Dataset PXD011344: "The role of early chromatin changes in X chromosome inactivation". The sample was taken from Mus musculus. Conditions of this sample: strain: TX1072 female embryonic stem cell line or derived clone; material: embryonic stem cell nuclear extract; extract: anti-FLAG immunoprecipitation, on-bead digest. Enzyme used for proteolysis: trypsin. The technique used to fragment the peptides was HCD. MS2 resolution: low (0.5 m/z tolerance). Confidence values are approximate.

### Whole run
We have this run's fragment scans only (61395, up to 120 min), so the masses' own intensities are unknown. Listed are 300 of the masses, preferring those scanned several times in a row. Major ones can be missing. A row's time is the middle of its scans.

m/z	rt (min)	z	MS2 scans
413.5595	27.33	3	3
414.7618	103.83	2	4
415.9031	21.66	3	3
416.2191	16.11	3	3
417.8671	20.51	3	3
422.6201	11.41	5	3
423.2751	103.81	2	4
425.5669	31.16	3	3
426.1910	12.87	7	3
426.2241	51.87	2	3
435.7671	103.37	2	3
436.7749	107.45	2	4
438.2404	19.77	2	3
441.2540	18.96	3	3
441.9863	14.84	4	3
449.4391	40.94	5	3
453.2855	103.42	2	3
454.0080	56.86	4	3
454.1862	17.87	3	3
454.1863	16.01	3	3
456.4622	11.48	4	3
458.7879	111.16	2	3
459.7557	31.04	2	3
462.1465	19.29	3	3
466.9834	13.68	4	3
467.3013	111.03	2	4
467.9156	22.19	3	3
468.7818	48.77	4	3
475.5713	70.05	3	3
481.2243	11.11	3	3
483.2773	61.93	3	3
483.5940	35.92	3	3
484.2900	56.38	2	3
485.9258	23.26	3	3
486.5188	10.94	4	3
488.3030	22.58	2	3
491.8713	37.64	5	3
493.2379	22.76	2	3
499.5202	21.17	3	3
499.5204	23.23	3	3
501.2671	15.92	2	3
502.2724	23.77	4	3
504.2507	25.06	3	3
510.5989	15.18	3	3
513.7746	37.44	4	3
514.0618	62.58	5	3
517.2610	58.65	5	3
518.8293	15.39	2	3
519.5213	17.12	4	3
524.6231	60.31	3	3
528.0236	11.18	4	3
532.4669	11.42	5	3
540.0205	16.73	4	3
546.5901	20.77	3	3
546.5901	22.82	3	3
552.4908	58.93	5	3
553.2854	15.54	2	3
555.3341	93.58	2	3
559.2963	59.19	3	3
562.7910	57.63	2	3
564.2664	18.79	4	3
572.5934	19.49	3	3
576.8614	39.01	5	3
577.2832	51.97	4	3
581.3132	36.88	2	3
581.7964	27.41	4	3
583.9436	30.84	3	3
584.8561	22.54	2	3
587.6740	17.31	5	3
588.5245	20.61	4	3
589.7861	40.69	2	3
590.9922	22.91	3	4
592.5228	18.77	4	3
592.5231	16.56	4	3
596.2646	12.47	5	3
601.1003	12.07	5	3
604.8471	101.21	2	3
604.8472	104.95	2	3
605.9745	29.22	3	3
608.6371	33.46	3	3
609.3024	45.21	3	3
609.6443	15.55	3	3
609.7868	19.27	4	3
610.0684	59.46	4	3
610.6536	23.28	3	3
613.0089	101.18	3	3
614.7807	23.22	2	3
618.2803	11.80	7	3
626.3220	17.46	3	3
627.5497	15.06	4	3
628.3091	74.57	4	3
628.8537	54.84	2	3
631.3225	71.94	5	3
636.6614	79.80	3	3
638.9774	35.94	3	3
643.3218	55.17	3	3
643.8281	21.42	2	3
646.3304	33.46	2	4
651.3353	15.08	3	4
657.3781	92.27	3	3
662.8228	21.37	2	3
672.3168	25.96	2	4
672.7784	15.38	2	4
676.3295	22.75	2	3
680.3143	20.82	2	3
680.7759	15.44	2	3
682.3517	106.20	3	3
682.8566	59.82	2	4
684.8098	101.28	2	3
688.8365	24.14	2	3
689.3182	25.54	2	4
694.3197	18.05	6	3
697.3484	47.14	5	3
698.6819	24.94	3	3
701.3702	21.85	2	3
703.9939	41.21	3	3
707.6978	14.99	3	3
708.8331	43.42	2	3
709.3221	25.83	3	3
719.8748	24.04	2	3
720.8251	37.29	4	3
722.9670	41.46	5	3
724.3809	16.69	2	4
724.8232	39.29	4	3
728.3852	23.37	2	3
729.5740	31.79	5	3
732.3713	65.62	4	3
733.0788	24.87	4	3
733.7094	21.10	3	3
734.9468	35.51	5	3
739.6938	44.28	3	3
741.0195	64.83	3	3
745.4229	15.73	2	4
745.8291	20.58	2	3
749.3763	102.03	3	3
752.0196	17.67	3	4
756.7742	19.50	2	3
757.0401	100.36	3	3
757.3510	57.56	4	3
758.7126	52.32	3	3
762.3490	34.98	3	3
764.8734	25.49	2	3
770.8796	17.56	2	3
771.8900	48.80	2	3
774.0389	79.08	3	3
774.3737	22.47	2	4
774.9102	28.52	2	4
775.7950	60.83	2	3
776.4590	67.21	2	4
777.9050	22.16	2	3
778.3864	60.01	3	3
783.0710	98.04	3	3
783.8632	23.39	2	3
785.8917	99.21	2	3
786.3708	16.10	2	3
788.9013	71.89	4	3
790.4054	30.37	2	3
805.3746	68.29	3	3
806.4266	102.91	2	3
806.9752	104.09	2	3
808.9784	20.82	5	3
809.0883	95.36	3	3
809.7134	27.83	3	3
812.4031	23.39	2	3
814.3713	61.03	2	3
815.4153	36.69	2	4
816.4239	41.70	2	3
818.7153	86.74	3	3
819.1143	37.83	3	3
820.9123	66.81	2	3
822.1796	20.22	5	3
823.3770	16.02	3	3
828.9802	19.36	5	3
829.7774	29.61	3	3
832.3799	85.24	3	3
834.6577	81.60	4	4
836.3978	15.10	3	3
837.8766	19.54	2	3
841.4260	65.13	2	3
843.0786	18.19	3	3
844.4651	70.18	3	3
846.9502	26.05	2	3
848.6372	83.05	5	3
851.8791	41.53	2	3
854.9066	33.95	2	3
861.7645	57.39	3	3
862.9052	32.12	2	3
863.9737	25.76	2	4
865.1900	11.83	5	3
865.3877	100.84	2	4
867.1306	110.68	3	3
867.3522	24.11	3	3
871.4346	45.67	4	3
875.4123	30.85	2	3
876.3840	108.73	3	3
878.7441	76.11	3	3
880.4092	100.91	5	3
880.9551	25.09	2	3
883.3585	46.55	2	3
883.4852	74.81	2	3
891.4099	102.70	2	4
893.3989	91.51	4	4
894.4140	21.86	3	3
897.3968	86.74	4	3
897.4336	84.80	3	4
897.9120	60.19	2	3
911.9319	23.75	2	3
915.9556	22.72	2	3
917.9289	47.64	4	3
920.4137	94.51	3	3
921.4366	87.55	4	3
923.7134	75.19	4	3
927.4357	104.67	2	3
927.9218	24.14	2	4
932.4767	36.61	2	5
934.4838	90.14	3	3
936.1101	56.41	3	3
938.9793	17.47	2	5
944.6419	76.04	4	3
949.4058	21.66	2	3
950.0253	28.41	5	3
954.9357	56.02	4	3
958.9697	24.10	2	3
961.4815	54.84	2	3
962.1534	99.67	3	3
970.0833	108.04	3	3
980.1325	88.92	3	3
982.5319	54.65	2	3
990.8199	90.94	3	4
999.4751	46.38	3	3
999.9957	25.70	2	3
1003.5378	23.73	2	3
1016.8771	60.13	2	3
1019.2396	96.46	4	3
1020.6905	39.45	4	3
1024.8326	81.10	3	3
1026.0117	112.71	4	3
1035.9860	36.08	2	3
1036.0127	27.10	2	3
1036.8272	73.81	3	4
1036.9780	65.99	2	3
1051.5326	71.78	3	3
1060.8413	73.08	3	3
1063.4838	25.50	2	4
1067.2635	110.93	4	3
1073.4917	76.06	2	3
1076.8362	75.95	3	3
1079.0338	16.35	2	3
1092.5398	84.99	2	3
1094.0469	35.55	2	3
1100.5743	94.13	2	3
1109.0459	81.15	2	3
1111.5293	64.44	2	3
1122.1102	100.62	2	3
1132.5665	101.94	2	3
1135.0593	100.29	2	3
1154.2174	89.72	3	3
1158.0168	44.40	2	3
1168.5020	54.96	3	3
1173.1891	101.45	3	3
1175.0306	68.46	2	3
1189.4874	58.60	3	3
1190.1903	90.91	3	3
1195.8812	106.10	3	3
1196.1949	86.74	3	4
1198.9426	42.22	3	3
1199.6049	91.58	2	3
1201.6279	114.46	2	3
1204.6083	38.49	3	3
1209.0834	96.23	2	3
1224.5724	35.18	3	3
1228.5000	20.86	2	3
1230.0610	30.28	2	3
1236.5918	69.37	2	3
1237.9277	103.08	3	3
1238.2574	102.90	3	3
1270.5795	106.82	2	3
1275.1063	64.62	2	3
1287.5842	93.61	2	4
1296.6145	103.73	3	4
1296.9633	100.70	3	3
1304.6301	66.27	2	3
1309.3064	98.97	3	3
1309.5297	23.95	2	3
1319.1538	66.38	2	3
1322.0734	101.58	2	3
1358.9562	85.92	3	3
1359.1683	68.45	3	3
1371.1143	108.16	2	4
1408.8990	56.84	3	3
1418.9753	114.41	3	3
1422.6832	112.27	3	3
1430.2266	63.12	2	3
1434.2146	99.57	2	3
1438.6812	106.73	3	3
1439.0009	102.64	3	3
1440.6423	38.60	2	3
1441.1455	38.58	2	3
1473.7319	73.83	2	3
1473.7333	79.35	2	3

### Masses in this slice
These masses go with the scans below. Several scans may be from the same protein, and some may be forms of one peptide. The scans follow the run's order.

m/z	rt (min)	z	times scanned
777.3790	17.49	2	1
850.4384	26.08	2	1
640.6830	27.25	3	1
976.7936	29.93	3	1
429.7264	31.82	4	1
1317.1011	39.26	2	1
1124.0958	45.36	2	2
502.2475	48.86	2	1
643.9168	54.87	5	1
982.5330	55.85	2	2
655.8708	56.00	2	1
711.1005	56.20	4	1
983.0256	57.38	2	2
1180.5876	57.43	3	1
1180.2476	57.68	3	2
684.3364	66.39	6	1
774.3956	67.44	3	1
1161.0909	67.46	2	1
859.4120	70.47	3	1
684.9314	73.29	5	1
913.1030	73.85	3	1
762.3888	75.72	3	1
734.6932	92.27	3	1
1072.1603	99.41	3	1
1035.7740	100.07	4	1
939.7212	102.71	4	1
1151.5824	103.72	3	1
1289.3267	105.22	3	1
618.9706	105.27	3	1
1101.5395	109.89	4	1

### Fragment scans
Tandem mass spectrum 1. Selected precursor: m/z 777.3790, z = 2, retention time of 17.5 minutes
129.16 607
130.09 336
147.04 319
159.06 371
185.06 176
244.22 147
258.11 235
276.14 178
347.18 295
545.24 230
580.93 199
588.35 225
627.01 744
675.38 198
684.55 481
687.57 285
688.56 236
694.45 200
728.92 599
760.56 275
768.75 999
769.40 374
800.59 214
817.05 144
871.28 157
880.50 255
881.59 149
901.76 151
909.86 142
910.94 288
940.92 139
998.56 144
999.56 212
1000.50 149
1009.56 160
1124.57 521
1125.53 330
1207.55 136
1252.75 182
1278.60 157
Identified fragments:
y1+ +K 147.04
y2+ +E 276.14
y3+ +A 347.18
y5+ +KL 588.35
y7+ +YE 880.50
y8+ +E 1009.56
y9+ +D 1124.57
y10+ +K 1252.75
y10++ 627.01
y11++ +D 684.55
b4+ 545.24
b9+ 1207.55
b10+ +A 1278.60
y1-H2O+ 129.16
y2-H2O+ 258.11
y11-H2O++ 675.38
prec-H2O++ 768.75
y7+ isotope 881.59
y9+ isotope 1125.53
First choice: WDKDEYEKLAEK, confident

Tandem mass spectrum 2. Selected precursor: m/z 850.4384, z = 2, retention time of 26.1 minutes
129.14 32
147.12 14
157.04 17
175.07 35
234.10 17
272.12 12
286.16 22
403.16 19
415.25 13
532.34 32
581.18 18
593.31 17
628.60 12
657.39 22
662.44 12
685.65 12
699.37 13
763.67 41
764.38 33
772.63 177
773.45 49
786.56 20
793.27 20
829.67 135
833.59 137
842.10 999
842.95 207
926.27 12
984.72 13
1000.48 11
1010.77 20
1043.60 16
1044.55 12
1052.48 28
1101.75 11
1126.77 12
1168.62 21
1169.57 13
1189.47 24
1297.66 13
Identified fragments:
y1+ +R 175.07
y4+ +ENN 532.34
y12++ 772.63
b2+ +RE 286.16
b5+ +ELE 657.39
b9+ 1168.62
a1+ 129.14
b9+ isotope 1169.57
First choice: REELERILEENNR, confident

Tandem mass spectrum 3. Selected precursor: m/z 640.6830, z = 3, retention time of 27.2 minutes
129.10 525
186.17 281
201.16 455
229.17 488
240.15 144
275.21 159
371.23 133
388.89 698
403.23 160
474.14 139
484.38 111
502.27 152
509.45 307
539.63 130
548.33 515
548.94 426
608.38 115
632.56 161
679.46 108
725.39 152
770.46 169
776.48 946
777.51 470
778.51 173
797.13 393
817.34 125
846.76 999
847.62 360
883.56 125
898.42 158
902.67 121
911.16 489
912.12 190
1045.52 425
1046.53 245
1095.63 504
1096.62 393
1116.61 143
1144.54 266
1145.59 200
Identified fragments:
y2+ +KK 275.21
y5+ +AYV 608.38
y6+ +A 679.46
y7+ +P 776.48
y7++ 388.89
y14++ 797.13
y15++ +V 846.76
y16++ +E 911.16
b2+ +VE 229.17
b8+ 898.42
b9+ +F 1045.52
b10+ +V 1144.54
y1-H2O+ 129.10
a2+ 201.16
y7+ isotope 777.51
b9+ isotope 1046.53
b10+ isotope 1145.59
First choice: VEVNDRQGFVPAAYVKK, confident

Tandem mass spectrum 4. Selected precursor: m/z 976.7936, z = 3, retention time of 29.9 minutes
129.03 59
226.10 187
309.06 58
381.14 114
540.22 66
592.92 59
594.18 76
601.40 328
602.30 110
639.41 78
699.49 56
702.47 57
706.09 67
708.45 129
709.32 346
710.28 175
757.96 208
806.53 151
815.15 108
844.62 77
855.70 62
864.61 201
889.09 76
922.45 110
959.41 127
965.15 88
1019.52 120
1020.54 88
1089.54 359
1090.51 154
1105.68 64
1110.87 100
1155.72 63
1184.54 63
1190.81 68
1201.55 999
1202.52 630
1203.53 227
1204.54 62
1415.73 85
Identified fragments:
y11+ 1201.55
y11++ 601.40
y21++ 1110.87
b7+ 709.32
b11+ 1089.54
b14+ +PTQ 1415.73
b14++ 708.45
b16++ +VN 815.15
b17++ +V 864.61
y9-NH3+ 959.41
y11-NH3+ 1184.54
b14-H2O++ 699.49
b17-H2O++ 855.70
b8+ or b16-NH3++ 806.53
b7+ isotope 710.28
b11+ isotope 1090.51
y11+ isotope 1202.52
First choice: ATVHGQDPPGEPTQVNVPQPCNSSNQAR, probable

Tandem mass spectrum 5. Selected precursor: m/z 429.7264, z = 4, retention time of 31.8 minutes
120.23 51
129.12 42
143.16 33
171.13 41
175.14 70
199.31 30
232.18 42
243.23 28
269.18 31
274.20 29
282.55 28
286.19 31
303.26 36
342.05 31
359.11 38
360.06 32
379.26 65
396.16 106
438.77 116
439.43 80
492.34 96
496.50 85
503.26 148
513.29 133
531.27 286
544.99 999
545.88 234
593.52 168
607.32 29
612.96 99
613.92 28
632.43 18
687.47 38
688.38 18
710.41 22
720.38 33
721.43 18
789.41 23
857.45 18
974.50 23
Identified fragments:
y1+ +R 175.14
y2+ +G 232.18
y3+ +F 379.26
y4+ +I 492.34
y5+ +D 607.32
y6+ +I 720.38
y7++ +R 438.77
y8++ +D 496.50
y9++ +P 544.99
y10++ +P 593.52
y10+++ 396.16
b2+ +ER 286.19
b5+ +ASS 531.27
b11++ 612.96
y8-NH3+ 974.50
b2-NH3+ 269.18
b5-H2O+ 513.29
a5+ 503.26
imm. F 120.23
y6+ isotope 721.43
First choice: ERASSPPDRIDIFGR, confident

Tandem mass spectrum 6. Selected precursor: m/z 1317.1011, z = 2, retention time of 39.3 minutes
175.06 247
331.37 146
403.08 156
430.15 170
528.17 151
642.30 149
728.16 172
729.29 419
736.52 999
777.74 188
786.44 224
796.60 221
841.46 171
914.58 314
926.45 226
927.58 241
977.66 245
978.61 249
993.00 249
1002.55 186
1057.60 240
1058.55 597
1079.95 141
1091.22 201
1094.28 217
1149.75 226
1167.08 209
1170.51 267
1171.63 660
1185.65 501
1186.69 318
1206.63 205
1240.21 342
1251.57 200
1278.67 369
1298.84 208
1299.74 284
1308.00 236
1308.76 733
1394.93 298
Identified fragments:
y1+ +R 175.06
y7+ 729.29
y8+ +G 786.44
y10+ +GA 914.58
y13+ +PSS 1185.65
y23++ 1167.08
b3+ +WNE 430.15
b7-H2O+ 841.46
a8+ 978.61
prec-H2O++ 1308.00
y13+ isotope 1186.69
First choice: WNEKGEDFAQDQPSSGAGPLSEGAR, probable

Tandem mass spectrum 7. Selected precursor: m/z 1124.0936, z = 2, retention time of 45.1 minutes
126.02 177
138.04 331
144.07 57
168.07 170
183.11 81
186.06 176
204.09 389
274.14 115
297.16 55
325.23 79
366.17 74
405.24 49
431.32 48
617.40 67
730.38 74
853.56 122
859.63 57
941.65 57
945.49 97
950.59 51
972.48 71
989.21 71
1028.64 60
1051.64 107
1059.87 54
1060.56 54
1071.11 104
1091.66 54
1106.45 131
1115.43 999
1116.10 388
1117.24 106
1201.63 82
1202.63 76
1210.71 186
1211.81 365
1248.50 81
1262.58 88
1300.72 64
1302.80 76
Identified fragments:
y3+ +KRK 431.32
y5+ +GE 617.40
y6+ +L 730.38
y7+ +E 859.63
y8+ +L 972.48
y11+ +QSL 1300.72
y14++ +NQY 853.56
b2+ +QG 186.06
b2-H2O+ 168.07
b3-NH3+ 297.16
prec-H2O++ 1115.43
First choice: QGQIDNQYQSLLELGEKRK, confident

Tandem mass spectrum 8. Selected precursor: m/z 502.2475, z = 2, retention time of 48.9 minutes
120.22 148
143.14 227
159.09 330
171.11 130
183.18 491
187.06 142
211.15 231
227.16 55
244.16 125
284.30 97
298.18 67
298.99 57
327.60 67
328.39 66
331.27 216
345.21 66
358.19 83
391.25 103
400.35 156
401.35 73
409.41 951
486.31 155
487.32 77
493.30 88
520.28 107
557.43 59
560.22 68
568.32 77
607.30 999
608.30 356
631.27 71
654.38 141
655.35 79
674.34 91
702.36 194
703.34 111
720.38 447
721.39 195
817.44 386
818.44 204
Identified fragments:
y3+ +LCR 391.25
y4+ +E 520.28
y5+ +S 607.30
y6+ +L 720.38
y7+ +P 817.44
y7++ 409.41
b2+ +DA 187.06
b3+ +P 284.30
y6-H2O+ 702.36
y7-H2O++ 400.35
a2+ 159.09
prec-H2O++ 493.30
y5+ isotope 608.30
y6+ isotope 721.39
y7+ isotope 818.44
First choice: DAPLSELCR, confident

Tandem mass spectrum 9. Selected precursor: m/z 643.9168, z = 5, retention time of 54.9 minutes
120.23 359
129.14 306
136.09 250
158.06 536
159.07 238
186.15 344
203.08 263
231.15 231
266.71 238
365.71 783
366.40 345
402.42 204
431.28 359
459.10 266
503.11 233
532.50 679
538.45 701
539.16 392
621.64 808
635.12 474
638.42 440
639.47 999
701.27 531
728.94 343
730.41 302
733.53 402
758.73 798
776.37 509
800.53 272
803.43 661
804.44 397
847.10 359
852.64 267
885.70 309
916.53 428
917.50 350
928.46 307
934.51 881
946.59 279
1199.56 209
Identified fragments: no assignments
First choice: none found

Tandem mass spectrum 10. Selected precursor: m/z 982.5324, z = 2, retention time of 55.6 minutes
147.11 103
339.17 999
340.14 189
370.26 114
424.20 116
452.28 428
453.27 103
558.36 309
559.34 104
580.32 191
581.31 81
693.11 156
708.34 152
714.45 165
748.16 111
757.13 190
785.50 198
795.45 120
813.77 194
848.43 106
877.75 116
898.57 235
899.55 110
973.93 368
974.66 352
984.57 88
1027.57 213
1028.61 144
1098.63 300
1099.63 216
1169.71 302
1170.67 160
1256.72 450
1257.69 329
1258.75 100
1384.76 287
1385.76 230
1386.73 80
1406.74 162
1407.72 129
Identified fragments:
y1+ +K 147.11
y6+ 558.36
y8+ +VK 785.50
y9+ +L 898.57
y10+ +E 1027.57
y11+ +A 1098.63
b13+ 1406.74
b8-H2O+ 848.43
prec-H2O++ 973.93
y6+ isotope 559.34
y9+ isotope 899.55
y10+ isotope 1028.61
y11+ isotope 1099.63
b13+ isotope 1407.72
First choice: PVQMQQPGAELVKPGASVK, probable

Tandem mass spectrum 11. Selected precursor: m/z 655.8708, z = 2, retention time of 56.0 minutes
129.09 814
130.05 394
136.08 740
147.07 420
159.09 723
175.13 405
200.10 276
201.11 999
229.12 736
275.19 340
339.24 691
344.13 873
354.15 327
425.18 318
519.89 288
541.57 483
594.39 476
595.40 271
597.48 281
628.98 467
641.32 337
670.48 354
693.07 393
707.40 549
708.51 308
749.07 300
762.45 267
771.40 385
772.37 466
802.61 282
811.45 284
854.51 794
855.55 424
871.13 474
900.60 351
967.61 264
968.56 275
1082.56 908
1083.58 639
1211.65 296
Identified fragments:
y1+ +K 147.07
y2+ +K 275.19
y5+ +TFA 594.39
y6+ +L 707.40
y6++ 354.15
y7+ +F 854.51
y8+ +L 967.61
y9+ +D 1082.56
y10+ +E 1211.65
b2+ +VE 229.12
b3+ +D 344.13
y1-H2O+ 129.09
y10-H2O++ 597.48
a2+ 201.11
y6+ isotope 708.51
y7+ isotope 855.55
y9+ isotope 1083.58
First choice: VEDLFLTFAKK, confident

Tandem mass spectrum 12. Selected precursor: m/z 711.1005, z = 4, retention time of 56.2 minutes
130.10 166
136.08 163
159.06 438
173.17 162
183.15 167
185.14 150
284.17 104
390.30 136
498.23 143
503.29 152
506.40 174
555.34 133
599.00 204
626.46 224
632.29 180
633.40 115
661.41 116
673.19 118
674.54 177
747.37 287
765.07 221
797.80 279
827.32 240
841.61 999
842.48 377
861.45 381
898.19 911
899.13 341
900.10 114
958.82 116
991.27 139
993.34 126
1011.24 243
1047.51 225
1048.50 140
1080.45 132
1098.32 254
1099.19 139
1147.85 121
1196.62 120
Identified fragments:
y3+ +QSR 390.30
y4+ +L 503.29
y5+ +E 632.29
y6+ +D 747.37
y7+ +N 861.45
y8+ +W 1047.51
b2++ +RL 136.08
b10++ 626.46
b14++ 841.61
b15++ +L 898.19
b15+++ 599.00
b16++ +W 991.27
imm. W 159.06
y8+ isotope 1048.50
First choice: RLEEDRHSIDITSELWNDELQSR, probable

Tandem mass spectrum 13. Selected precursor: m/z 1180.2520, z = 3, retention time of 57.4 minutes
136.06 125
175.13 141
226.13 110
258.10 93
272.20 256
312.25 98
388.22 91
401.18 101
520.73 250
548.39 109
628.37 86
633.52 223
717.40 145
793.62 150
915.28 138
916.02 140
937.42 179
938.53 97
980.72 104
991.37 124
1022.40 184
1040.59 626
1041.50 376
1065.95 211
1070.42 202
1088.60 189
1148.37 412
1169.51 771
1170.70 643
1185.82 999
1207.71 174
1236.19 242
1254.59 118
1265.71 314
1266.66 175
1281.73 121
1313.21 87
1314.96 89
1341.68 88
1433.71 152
Identified fragments:
y3+ +IQK 388.22
y10+ 1040.59
y10++ 520.73
y12+ +PQ 1265.71
y12++ 633.52
y14+ +PA 1433.71
y14++ 717.40
y18++ 915.28
y22++ 1088.60
y24++ +PP 1185.82
b10+ 1070.42
b11+ +V 1169.51
y2-NH3+ 258.10
y10+ isotope 1041.50
b11+ isotope 1170.70
First choice: SHTPNPASFMVPPSASTPANNPAPQPPSSGQVIQK, probable

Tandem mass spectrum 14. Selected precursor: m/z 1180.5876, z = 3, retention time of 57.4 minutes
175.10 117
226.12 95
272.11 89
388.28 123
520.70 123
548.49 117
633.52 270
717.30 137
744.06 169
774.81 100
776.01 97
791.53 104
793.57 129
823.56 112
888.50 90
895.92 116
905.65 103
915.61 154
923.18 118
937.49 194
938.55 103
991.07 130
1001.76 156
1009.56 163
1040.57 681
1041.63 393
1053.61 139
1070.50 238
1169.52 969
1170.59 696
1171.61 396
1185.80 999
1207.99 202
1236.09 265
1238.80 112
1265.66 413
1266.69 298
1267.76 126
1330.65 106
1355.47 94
Identified fragments:
y3+ +IQK 388.28
y10+ 1040.57
y10++ 520.70
y12+ +PQ 1265.66
y12++ 633.52
y18++ 915.61
y20++ +ST 1009.56
y24++ 1185.80
b10+ 1070.50
b11+ +V 1169.52
b21++ 1053.61
y10+ isotope 1041.63
b11+ isotope 1170.59
First choice: SHTPNPASFMVPPSASTPANNPAPQPPSSGQVIQK via the M+1 peak, probable

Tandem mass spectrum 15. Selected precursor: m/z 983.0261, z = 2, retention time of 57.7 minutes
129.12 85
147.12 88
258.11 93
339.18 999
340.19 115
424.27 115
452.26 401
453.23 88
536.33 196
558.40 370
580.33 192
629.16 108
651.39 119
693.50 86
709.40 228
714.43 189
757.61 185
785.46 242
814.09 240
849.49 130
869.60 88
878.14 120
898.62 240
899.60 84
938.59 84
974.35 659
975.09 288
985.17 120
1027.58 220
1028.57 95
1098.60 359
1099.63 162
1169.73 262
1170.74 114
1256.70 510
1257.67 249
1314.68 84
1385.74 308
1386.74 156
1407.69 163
Identified fragments:
y1+ +K 147.12
y6+ 558.40
y8+ +VK 785.46
y9+ +L 898.62
y10+ +E 1027.58
y11+ +A 1098.60
b13+ 1407.69
y1-H2O+ 129.12
b8-H2O+ 849.49
prec-H2O++ 974.35
y9+ isotope 899.60
y10+ isotope 1028.57
y11+ isotope 1099.63
First choice: PVQMQ(+0.98)QPGAELVKPGASVK, possible; or PVQ(+0.98)MQQPGAELVKPGASVK, unlikely; or PVQMQQ(+0.98)PGAELVKPGASVK, unlikely
These differ only in where the modification sits.

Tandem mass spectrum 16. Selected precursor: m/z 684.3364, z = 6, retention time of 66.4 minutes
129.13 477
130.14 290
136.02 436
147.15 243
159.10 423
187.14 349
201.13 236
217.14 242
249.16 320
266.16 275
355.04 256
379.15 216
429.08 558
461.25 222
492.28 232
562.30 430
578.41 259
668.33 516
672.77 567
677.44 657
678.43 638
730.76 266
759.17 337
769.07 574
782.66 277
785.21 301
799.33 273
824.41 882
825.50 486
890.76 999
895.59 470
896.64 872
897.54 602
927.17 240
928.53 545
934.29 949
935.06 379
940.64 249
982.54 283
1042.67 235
Identified fragments:
y1+ +K 147.15
y4+ +SQV 461.25
y5+ +T 562.30
y6+ +D 677.44
y7+ +F 824.41
y8+ +A 895.59
y9+ +S 982.54
b2+ +HQ 266.16
b3+ +L 379.15
b4+ +L 492.28
b13++ 730.76
b24+++ 896.64
b25+++ +L 934.29
y1-H2O+ 129.13
b2-NH3+ 249.16
y7+ isotope 825.50
First choice: HQLLEADISAHEDRLKDLNSQADSLMTSSAFDTSQVK, probable

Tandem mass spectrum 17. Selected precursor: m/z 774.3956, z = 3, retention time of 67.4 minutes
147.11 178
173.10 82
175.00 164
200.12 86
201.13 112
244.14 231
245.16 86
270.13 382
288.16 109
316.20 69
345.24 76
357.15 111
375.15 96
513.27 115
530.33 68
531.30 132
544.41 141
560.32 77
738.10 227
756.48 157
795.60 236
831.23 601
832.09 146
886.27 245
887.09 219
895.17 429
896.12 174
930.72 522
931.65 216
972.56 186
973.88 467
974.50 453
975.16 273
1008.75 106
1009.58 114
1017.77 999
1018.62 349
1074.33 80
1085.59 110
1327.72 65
Identified fragments:
y1+ +K 147.11
y4+ +RQI 544.41
y8+ 972.56
y9+ +L 1085.59
y11+ +NQ 1327.72
y12++ +F 738.10
y13++ +D 795.60
y14++ +A 831.23
y15++ +Q 895.17
y16++ +A 930.72
y17++ +S 973.88
y18++ +S 1017.77
y19++ +L 1074.33
b2+ +SS 175.00
b3+ +L 288.16
b4+ +S 375.15
y18-H2O++ 1008.75
b3-H2O+ 270.13
b4-H2O+ 357.15
First choice: SSLSSAQADFNQLAELDRQIK, confident

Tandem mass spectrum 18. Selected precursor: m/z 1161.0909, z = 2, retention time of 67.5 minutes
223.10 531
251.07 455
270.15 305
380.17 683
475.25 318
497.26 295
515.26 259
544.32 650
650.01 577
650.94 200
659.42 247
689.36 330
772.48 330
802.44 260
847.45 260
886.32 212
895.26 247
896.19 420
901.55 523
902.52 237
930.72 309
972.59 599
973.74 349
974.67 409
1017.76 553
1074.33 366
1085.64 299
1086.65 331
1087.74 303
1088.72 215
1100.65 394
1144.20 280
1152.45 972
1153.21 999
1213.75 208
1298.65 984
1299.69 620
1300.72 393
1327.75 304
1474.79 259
Same neutral mass as scan 17, in a different charge state and at about the same time. The peaks in common include that scan's y4+, y8+, y9+, y11+, y15++, y16++, y18++ and y19++.
Identified fragments:
y4+ 544.32
y5+ +D 659.42
y6+ +L 772.48
y7+ +E 901.55
y8+ +A 972.59
y9+ +L 1085.64
y10+ +Q 1213.75
y11+ +N 1327.75
y12+ +F 1474.79
y15++ +QAD 895.26
y16++ +A 930.72
y18++ +SS 1017.76
y19++ +L 1074.33
b9+ 847.45
b3-H2O+ 270.15
b6-H2O+ 515.26
prec-H2O++ 1152.45
y7+ isotope 902.52
y8+ isotope 973.74
First choice: SSLSSAQADFNQLAELDRQIK, confident

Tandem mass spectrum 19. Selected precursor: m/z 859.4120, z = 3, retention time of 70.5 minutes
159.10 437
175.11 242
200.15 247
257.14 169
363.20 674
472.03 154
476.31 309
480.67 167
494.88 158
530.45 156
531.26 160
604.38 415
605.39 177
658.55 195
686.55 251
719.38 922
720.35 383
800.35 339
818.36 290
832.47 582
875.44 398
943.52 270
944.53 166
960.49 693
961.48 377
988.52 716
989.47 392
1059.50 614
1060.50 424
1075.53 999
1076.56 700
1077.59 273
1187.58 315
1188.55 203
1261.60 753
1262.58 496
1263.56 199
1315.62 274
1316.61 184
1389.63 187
Identified fragments:
y1+ +R 175.11
y3+ +GM 363.20
y4+ +L 476.31
y5+ +Q 604.38
y6+ +D 719.38
y7+ +L 832.47
y8+ +Q 960.49
y8++ 480.67
y9+ +D 1075.53
y10+ +W 1261.60
y11+ +Q 1389.63
b4+ 531.26
b7+ +STV 818.36
b8+ +G 875.44
b9+ +L 988.52
b9++ 494.88
b10+ +A 1059.50
b10++ 530.45
b11+ +Q 1187.58
b12+ +Q 1315.62
b12++ 658.55
y8-NH3+ 943.52
y11-H2O++ 686.55
b4-H2O++ 257.14
imm. W 159.10
y5+ isotope 605.39
y6+ isotope 720.35
y8-NH3+ isotope 944.53
y8+ isotope 961.48
b9+ isotope 989.47
b10+ isotope 1060.50
y9+ isotope 1076.56
b11+ isotope 1188.55
y10+ isotope 1262.58
b12+ isotope 1316.61
First choice: YTEHSTVGLAQQWDQLDQLGMR, confident

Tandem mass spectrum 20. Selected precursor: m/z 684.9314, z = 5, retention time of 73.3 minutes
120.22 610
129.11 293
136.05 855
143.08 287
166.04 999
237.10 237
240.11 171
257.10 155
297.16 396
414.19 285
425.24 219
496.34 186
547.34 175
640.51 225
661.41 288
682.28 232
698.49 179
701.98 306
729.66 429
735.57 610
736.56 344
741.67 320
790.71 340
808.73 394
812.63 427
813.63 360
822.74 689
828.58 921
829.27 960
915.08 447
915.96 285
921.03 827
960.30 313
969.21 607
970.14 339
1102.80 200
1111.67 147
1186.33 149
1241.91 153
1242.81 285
Identified fragments:
y1+ +F 166.04
y2+ +A 237.10
y6+ 661.41
b3+ +EFH 414.19
b15++ 969.21
b18++ +PST 1111.67
b18+++ 741.67
b19+++ +F 790.71
b20++ +N 1241.91
b20+++ 828.58
b22+++ +YN 921.03
y5-NH3+ 547.34
b18-H2O++ 1102.80
imm. F 120.22
imm. Y 136.05
First choice: EFHLEYDKLEERPHLPSTFNYNPAQQAF, probable

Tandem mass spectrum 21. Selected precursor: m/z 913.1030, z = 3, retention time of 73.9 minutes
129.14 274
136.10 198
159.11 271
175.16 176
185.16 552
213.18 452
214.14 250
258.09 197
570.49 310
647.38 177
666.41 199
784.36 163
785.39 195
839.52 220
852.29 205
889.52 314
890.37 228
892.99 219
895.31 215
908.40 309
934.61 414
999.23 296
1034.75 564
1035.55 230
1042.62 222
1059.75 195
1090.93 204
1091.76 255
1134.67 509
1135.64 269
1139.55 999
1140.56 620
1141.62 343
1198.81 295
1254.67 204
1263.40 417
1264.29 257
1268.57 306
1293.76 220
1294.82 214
Identified fragments:
y1+ +R 175.16
y6+ 666.41
y9+ +SCW 1042.62
y10+ +P 1139.55
y10++ 570.49
y11+ +E 1268.57
y17++ 934.61
y18++ +E 999.23
y19++ +A 1034.75
y20++ +L 1090.93
y21++ +S 1134.67
y22++ +Q 1198.81
y23++ +E 1263.40
b2+ +VL 213.18
b16-H2O++ 839.52
a2+ 185.16
imm. W 159.11
y10+ isotope 1140.56
First choice: VLEQSLAEAAEEAQEPSCWGPHLSR, confident

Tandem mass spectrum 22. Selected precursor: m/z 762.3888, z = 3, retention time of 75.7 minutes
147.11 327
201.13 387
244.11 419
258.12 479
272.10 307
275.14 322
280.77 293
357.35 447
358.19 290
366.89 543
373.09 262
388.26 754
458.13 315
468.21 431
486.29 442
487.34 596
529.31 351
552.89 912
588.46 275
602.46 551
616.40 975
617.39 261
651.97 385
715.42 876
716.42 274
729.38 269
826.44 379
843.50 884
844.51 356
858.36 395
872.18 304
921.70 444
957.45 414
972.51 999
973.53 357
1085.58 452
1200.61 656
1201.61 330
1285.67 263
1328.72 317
Identified fragments:
y1+ +K 147.11
y2+ +Q 275.14
y3+ +L 388.26
y4+ +V 487.34
y5+ +E 616.40
y6+ +V 715.42
y7+ +Q 843.50
y8+ +E 972.51
y9+ +L 1085.58
y10+ +D 1200.61
y12+ +GA 1328.72
b2+ +EA 201.13
b3+ +A 272.10
b5+ +LT 486.29
b7+ +NE 729.38
b8+ +E 858.36
b9+ +V 957.45
b5-H2O+ 468.21
a3+ 244.11
a13+ 1285.67
b16-H2O++ or y7-NH3+ 826.44
y5+ isotope 617.39
y6+ isotope 716.42
y7+ isotope 844.51
y8+ isotope 973.53
y10+ isotope 1201.61
First choice: EAALTNEEVGADLEQVEVLQK, confident

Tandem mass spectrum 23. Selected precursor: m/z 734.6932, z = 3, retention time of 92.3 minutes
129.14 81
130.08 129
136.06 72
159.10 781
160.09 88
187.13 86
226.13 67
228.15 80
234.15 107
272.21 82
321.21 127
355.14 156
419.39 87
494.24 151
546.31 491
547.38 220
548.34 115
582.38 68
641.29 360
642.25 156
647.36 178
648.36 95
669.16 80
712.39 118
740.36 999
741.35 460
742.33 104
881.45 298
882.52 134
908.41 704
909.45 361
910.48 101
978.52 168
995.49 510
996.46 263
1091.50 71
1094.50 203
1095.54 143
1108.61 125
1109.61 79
Identified fragments:
y2+ +SK 234.15
y3+ +S 321.21
y5+ +PQ 546.31
y6+ +T 647.36
y8+ +FS 881.45
y9+ +N 995.49
y10+ +L 1108.61
b4+ 494.24
b5+ +F 641.29
b6+ +V 740.36
b7++ +P 419.39
b8+ +A 908.41
b9+ +W 1094.50
y1-H2O+ 129.14
y1-NH3+ 130.08
y9-NH3+ 978.52
y10-NH3+ 1091.50
a6+ 712.39
imm. W 159.10
y5+ isotope 547.38
b5+ isotope 642.25
y6+ isotope 648.36
b6+ isotope 741.35
y8+ isotope 882.52
b8+ isotope 909.45
y9+ isotope 996.46
b9+ isotope 1095.54
y10+ isotope 1109.61
First choice: (+42.01)-AQHDFVPAWLNFSTPQSSK, confident

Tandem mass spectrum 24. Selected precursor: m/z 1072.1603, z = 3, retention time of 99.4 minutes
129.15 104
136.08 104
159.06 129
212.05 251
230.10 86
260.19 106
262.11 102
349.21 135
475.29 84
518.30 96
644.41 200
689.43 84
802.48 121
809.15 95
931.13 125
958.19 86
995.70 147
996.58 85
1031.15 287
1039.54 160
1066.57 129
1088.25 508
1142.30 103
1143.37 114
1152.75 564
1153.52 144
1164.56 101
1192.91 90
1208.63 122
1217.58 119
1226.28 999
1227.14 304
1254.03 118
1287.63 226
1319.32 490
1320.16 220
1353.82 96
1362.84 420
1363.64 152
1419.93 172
Identified fragments:
y2+ +IK 260.19
y4+ +EE 518.30
y11+ 1287.63
y11++ 644.41
y14++ +LTD 809.15
y16++ +ED 931.13
y17++ +E 995.70
y18++ +A 1031.15
y19++ +N 1088.25
y20++ +E 1152.75
y21++ +F 1226.28
y22++ +W 1319.32
y23++ +S 1362.84
y24++ +N 1419.93
b3+ +ASA 230.10
y1-H2O+ 129.15
y23-H2O++ 1353.82
b3-H2O+ 212.05
b11-NH3+ 1208.63
a4+ 349.21
prec-H2O+++ 1066.57
First choice: ASAFNSWFENAEEDLTDPVRCNSLEEIK, confident

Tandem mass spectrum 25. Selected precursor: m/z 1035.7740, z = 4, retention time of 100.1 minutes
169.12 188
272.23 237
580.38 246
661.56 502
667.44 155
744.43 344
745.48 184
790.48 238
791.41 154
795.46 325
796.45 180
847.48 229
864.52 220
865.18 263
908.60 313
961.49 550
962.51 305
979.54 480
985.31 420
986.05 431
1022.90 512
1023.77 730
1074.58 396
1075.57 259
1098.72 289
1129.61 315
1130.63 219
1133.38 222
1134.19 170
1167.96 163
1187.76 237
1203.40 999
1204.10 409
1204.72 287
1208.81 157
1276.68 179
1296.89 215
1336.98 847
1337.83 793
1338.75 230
Identified fragments:
y5+ 580.38
y7+ +PL 790.48
y10+ +PLE 1129.61
y11+ +F 1276.68
y21++ 1203.40
y24++ +PAV 1336.98
b6+ 667.44
b7+ +Q 795.46
b8+ +I 908.60
b29+++ 1074.58
b32+++ +EPL 1187.76
y2-NH3+ 272.23
b11-H2O+ 1204.72
y7+ isotope 791.41
b7+ isotope 796.45
y10+ isotope 1130.63
First choice: HLITMAQIDQADMPAVPTEVDSYHSLFPLEPLPPPNR, probable

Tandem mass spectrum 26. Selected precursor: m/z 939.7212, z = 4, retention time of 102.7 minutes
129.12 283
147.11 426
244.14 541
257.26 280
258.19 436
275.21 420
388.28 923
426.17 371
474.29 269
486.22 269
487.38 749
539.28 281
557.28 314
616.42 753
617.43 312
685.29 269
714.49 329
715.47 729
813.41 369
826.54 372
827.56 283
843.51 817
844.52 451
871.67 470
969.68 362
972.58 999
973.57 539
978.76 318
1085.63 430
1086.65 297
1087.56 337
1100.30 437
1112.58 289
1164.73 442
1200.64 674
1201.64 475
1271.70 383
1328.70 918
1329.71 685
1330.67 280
Identified fragments:
y1+ +K 147.11
y2+ +Q 275.21
y3+ +L 388.28
y4+ +V 487.38
y5+ +E 616.42
y6+ +V 715.47
y7+ +Q 843.51
y8+ +E 972.58
y9+ +L 1085.63
y10+ +D 1200.64
y11+ +A 1271.70
y12+ +G 1328.70
y13++ +V 714.49
b5+ 557.28
b6+ +Q 685.29
b7+ +Q 813.41
b9+ +WI 1112.58
b15++ 871.67
b17++ +LT 978.76
b19++ +NE 1100.30
b20++ +E 1164.73
y1-H2O+ 129.12
y2-H2O+ 257.26
b4-H2O+ 426.17
b5-H2O+ 539.28
b17-H2O++ 969.68
y5+ isotope 617.43
y7+ isotope 844.52
y8+ isotope 973.57
y9+ isotope 1086.65
y10+ isotope 1201.64
y12+ isotope 1329.71
First choice: EANELQQWITEKEAALTNEEVGADLEQVEVLQK via the M+1 peak, likely

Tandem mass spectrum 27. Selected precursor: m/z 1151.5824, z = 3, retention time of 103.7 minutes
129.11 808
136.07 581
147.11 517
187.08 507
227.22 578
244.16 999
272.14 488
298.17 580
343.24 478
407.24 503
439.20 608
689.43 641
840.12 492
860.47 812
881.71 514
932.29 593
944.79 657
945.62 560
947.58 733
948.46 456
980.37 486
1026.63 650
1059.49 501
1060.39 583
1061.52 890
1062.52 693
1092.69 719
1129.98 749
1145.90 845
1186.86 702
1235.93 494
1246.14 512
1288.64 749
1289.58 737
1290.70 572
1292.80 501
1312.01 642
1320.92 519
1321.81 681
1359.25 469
Identified fragments:
y1+ +K 147.11
y2+ +P 244.16
y3+ +Y 407.24
y7+ 860.47
y8+ +S 947.58
y9+ +N 1061.52
y11+ +NL 1288.64
y21++ 1129.98
b3+ +AAE 272.14
b17++ 840.12
y1-H2O+ 129.11
imm. Y 136.07
y8+ isotope 948.46
y9+ isotope 1062.52
y11+ isotope 1289.58
First choice: AAETDPGMVHLALGSDLTTLGLNLNSPENLYPK via the M+1 peak, unlikely; or AAETDPGMVHLALGSDLTTLGLNLN(+0.98)SPENLYPK, unlikely; or AAETDPGMVHLALGSDLTTLGLN(+0.98)LNSPENLYPK, unlikely

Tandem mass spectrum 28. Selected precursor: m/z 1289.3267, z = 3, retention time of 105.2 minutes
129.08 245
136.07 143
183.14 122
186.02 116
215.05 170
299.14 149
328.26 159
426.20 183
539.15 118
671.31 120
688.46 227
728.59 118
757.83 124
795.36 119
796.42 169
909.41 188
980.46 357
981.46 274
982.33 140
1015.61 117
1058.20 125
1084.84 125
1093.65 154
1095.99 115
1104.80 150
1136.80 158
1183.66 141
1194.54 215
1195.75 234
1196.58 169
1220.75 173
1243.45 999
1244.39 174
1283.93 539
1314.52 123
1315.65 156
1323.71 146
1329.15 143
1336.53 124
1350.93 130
Identified fragments:
y7+ 796.42
y8+ +L 909.41
y9+ +A 980.46
y10+ +L 1093.65
y11+ +T 1194.54
y12+ +E 1323.71
b2+ +NA 186.02
b3+ +I 299.14
b7+ 688.46
b20++ 1084.84
b24++ 1336.53
b7-NH3+ 671.31
a4+ 328.26
imm. Y 136.07
y9+ isotope 981.46
First choice: NAIGGKFPLYNLGFGN(+0.98)NLNYNFLETLALENHGLAR, unlikely; or NAIGGKFPLYNLGFGNNLNYN(+0.98)FLETLALENHGLAR, unlikely; or NAIGGKFPLYNLGFGNN(+0.98)LNYNFLETLALENHGLAR, unlikely; or NAIGGKFPLYNLGFGNNLN(+0.98)YNFLETLALENHGLAR, unlikely

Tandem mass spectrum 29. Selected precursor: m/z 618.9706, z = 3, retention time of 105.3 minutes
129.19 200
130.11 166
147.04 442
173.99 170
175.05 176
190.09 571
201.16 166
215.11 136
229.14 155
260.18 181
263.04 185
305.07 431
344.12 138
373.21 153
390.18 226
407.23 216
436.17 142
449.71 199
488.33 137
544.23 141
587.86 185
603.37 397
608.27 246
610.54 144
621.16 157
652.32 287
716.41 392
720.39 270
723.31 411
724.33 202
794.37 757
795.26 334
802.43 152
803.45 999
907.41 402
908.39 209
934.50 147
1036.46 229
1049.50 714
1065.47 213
Identified fragments:
y3+ +GWK 390.18
y5+ +SM 608.27
y6+ +D 723.31
y7+ +A 794.37
y8+ +L 907.41
y9+ +E 1036.46
b2+ +SS 175.05
b6+ 621.16
y3-NH3+ 373.21
a3+ 260.18
y1+ or a2+ 147.04
y6+ isotope 724.33
y7+ isotope 795.26
y8+ isotope 908.39
First choice: SSLEFGVVELADSMGWK, confident

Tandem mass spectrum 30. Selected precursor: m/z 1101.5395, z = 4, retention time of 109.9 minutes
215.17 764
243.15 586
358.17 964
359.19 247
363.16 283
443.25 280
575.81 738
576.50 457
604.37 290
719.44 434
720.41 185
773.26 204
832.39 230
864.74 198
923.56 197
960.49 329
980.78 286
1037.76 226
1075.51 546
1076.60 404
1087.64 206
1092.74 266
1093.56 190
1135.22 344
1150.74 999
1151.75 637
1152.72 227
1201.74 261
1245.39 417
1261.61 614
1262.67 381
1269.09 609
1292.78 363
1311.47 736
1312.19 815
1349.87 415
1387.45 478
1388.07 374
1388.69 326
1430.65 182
Identified fragments:
y3+ +GMR 363.16
y5+ +QL 604.37
y6+ +D 719.44
y7+ +L 832.39
y8+ +Q 960.49
y9+ +D 1075.51
y10+ +W 1261.61
y32+++ 1245.39
y35+++ +GAA 1311.47
y37+++ +DL 1387.45
y38+++ +E 1430.65
b2+ +IE 243.15
b3+ +D 358.17
a2+ 215.17
a4+ 443.25
b3+ isotope 359.19
y6+ isotope 720.41
y9+ isotope 1076.60
y10+ isotope 1262.67
First choice: IEDLGAAMEEALILDNKYTEHSTVGLAQQWDQLDQLGMR via the M+1 peak, probable

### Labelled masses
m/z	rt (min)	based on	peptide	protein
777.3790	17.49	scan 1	WDKDEYEKLAEK	Zmat2
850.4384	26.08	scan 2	REELERILEENNR	Arglu1
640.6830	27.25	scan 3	VEVNDRQGFVPAAYVKK	Sptan1
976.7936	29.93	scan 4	ATVHGQDPPGEPTQVNVPQPCNSSNQAR	Recql4
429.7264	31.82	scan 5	ERASSPPDRIDIFGR	Arglu1
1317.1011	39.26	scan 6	WNEKGEDFAQDQPSSGAGPLSEGAR	Recql4
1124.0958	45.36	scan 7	QGQIDNQYQSLLELGEKRK	a variant or close relative of Sptan1
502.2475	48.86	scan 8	DAPLSELCR	Tent4b
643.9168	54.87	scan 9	unknown	-
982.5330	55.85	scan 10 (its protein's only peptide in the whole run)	PVQMQQPGAELVKPGASVK	Fd (A2NXE8) (rests on one peptide)
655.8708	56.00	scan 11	VEDLFLTFAKK	Sptan1
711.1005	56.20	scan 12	RLEEDRHSIDITSELWNDELQSR	Brms1l
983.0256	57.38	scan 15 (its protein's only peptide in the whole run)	PVQMQ(+0.98)QPGAELVKPGASVK (only a guess)	Fd (A2NXE8), if the peptide is right (rests on one peptide)
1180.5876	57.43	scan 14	SHTPNPASFMVPPSASTPANNPAPQPPSSGQVIQK via the M+1 peak	Pan3
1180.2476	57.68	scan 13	SHTPNPASFMVPPSASTPANNPAPQPPSSGQVIQK	Pan3
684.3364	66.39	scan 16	HQLLEADISAHEDRLKDLNSQADSLMTSSAFDTSQVK	Sptan1
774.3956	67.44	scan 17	SSLSSAQADFNQLAELDRQIK	Sptan1
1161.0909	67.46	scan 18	SSLSSAQADFNQLAELDRQIK	Sptan1
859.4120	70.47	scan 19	YTEHSTVGLAQQWDQLDQLGMR	Sptan1
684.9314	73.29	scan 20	EFHLEYDKLEERPHLPSTFNYNPAQQAF	Cnot2
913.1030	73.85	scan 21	VLEQSLAEAAEEAQEPSCWGPHLSR	Recql4
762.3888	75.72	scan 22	EAALTNEEVGADLEQVEVLQK	Sptan1
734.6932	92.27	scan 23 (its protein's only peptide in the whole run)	(+42.01)-AQHDFVPAWLNFSTPQSSK	Gpbp1l1 (rests on one peptide)
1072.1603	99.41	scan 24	ASAFNSWFENAEEDLTDPVRCNSLEEIK	Sptan1
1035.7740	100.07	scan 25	HLITMAQIDQADMPAVPTEVDSYHSLFPLEPLPPPNR	Pan3
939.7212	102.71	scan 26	EANELQQWITEKEAALTNEEVGADLEQVEVLQK via the M+1 peak (uncertain)	Sptan1, if the peptide is right
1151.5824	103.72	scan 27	AAETDPGMVHLALGSDLTTLGLNLNSPENLYPK via the M+1 peak (only a guess)	Cnot2, if the peptide is right
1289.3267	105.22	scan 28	NAIGGKFPLYNLGFGN(+0.98)NLNYNFLETLALENHGLAR (only a guess)	Itih3, if the peptide is right
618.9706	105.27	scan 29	SSLEFGVVELADSMGWK	Recql4
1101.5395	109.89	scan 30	IEDLGAAMEEALILDNKYTEHSTVGLAQQWDQLDQLGMR via the M+1 peak	Sptan1

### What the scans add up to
- Scans 2 and 5: 2 peptides of Arginine and glutamate-rich protein 1 (Arglu1, Q3UL36). These scans cover residues 71-85 and 196-208 of its 271 residues.
- Scans 3, 7, 11, 16, 17, 18, 19, 22, 24 and 30: 9 peptides of Spectrin alpha chain, non-erythrocytic 1 (Sptan1, P16546) or of its close relatives. Scan 26 may belong here too.
- Scans 4, 6, 21 and 29: 4 peptides of ATP-dependent DNA helicase Q4 (Recql4, Q75NR7). These scans cover residues 61-85, 269-321 and 992-1008 of its 1216 residues.
- Scans 13, 14 and 25: 2 peptides of PAN2-PAN3 deadenylation complex subunit Pan3 (Pan3, Q640Q5). These scans cover residues 361-395 and 457-493 of its 887 residues.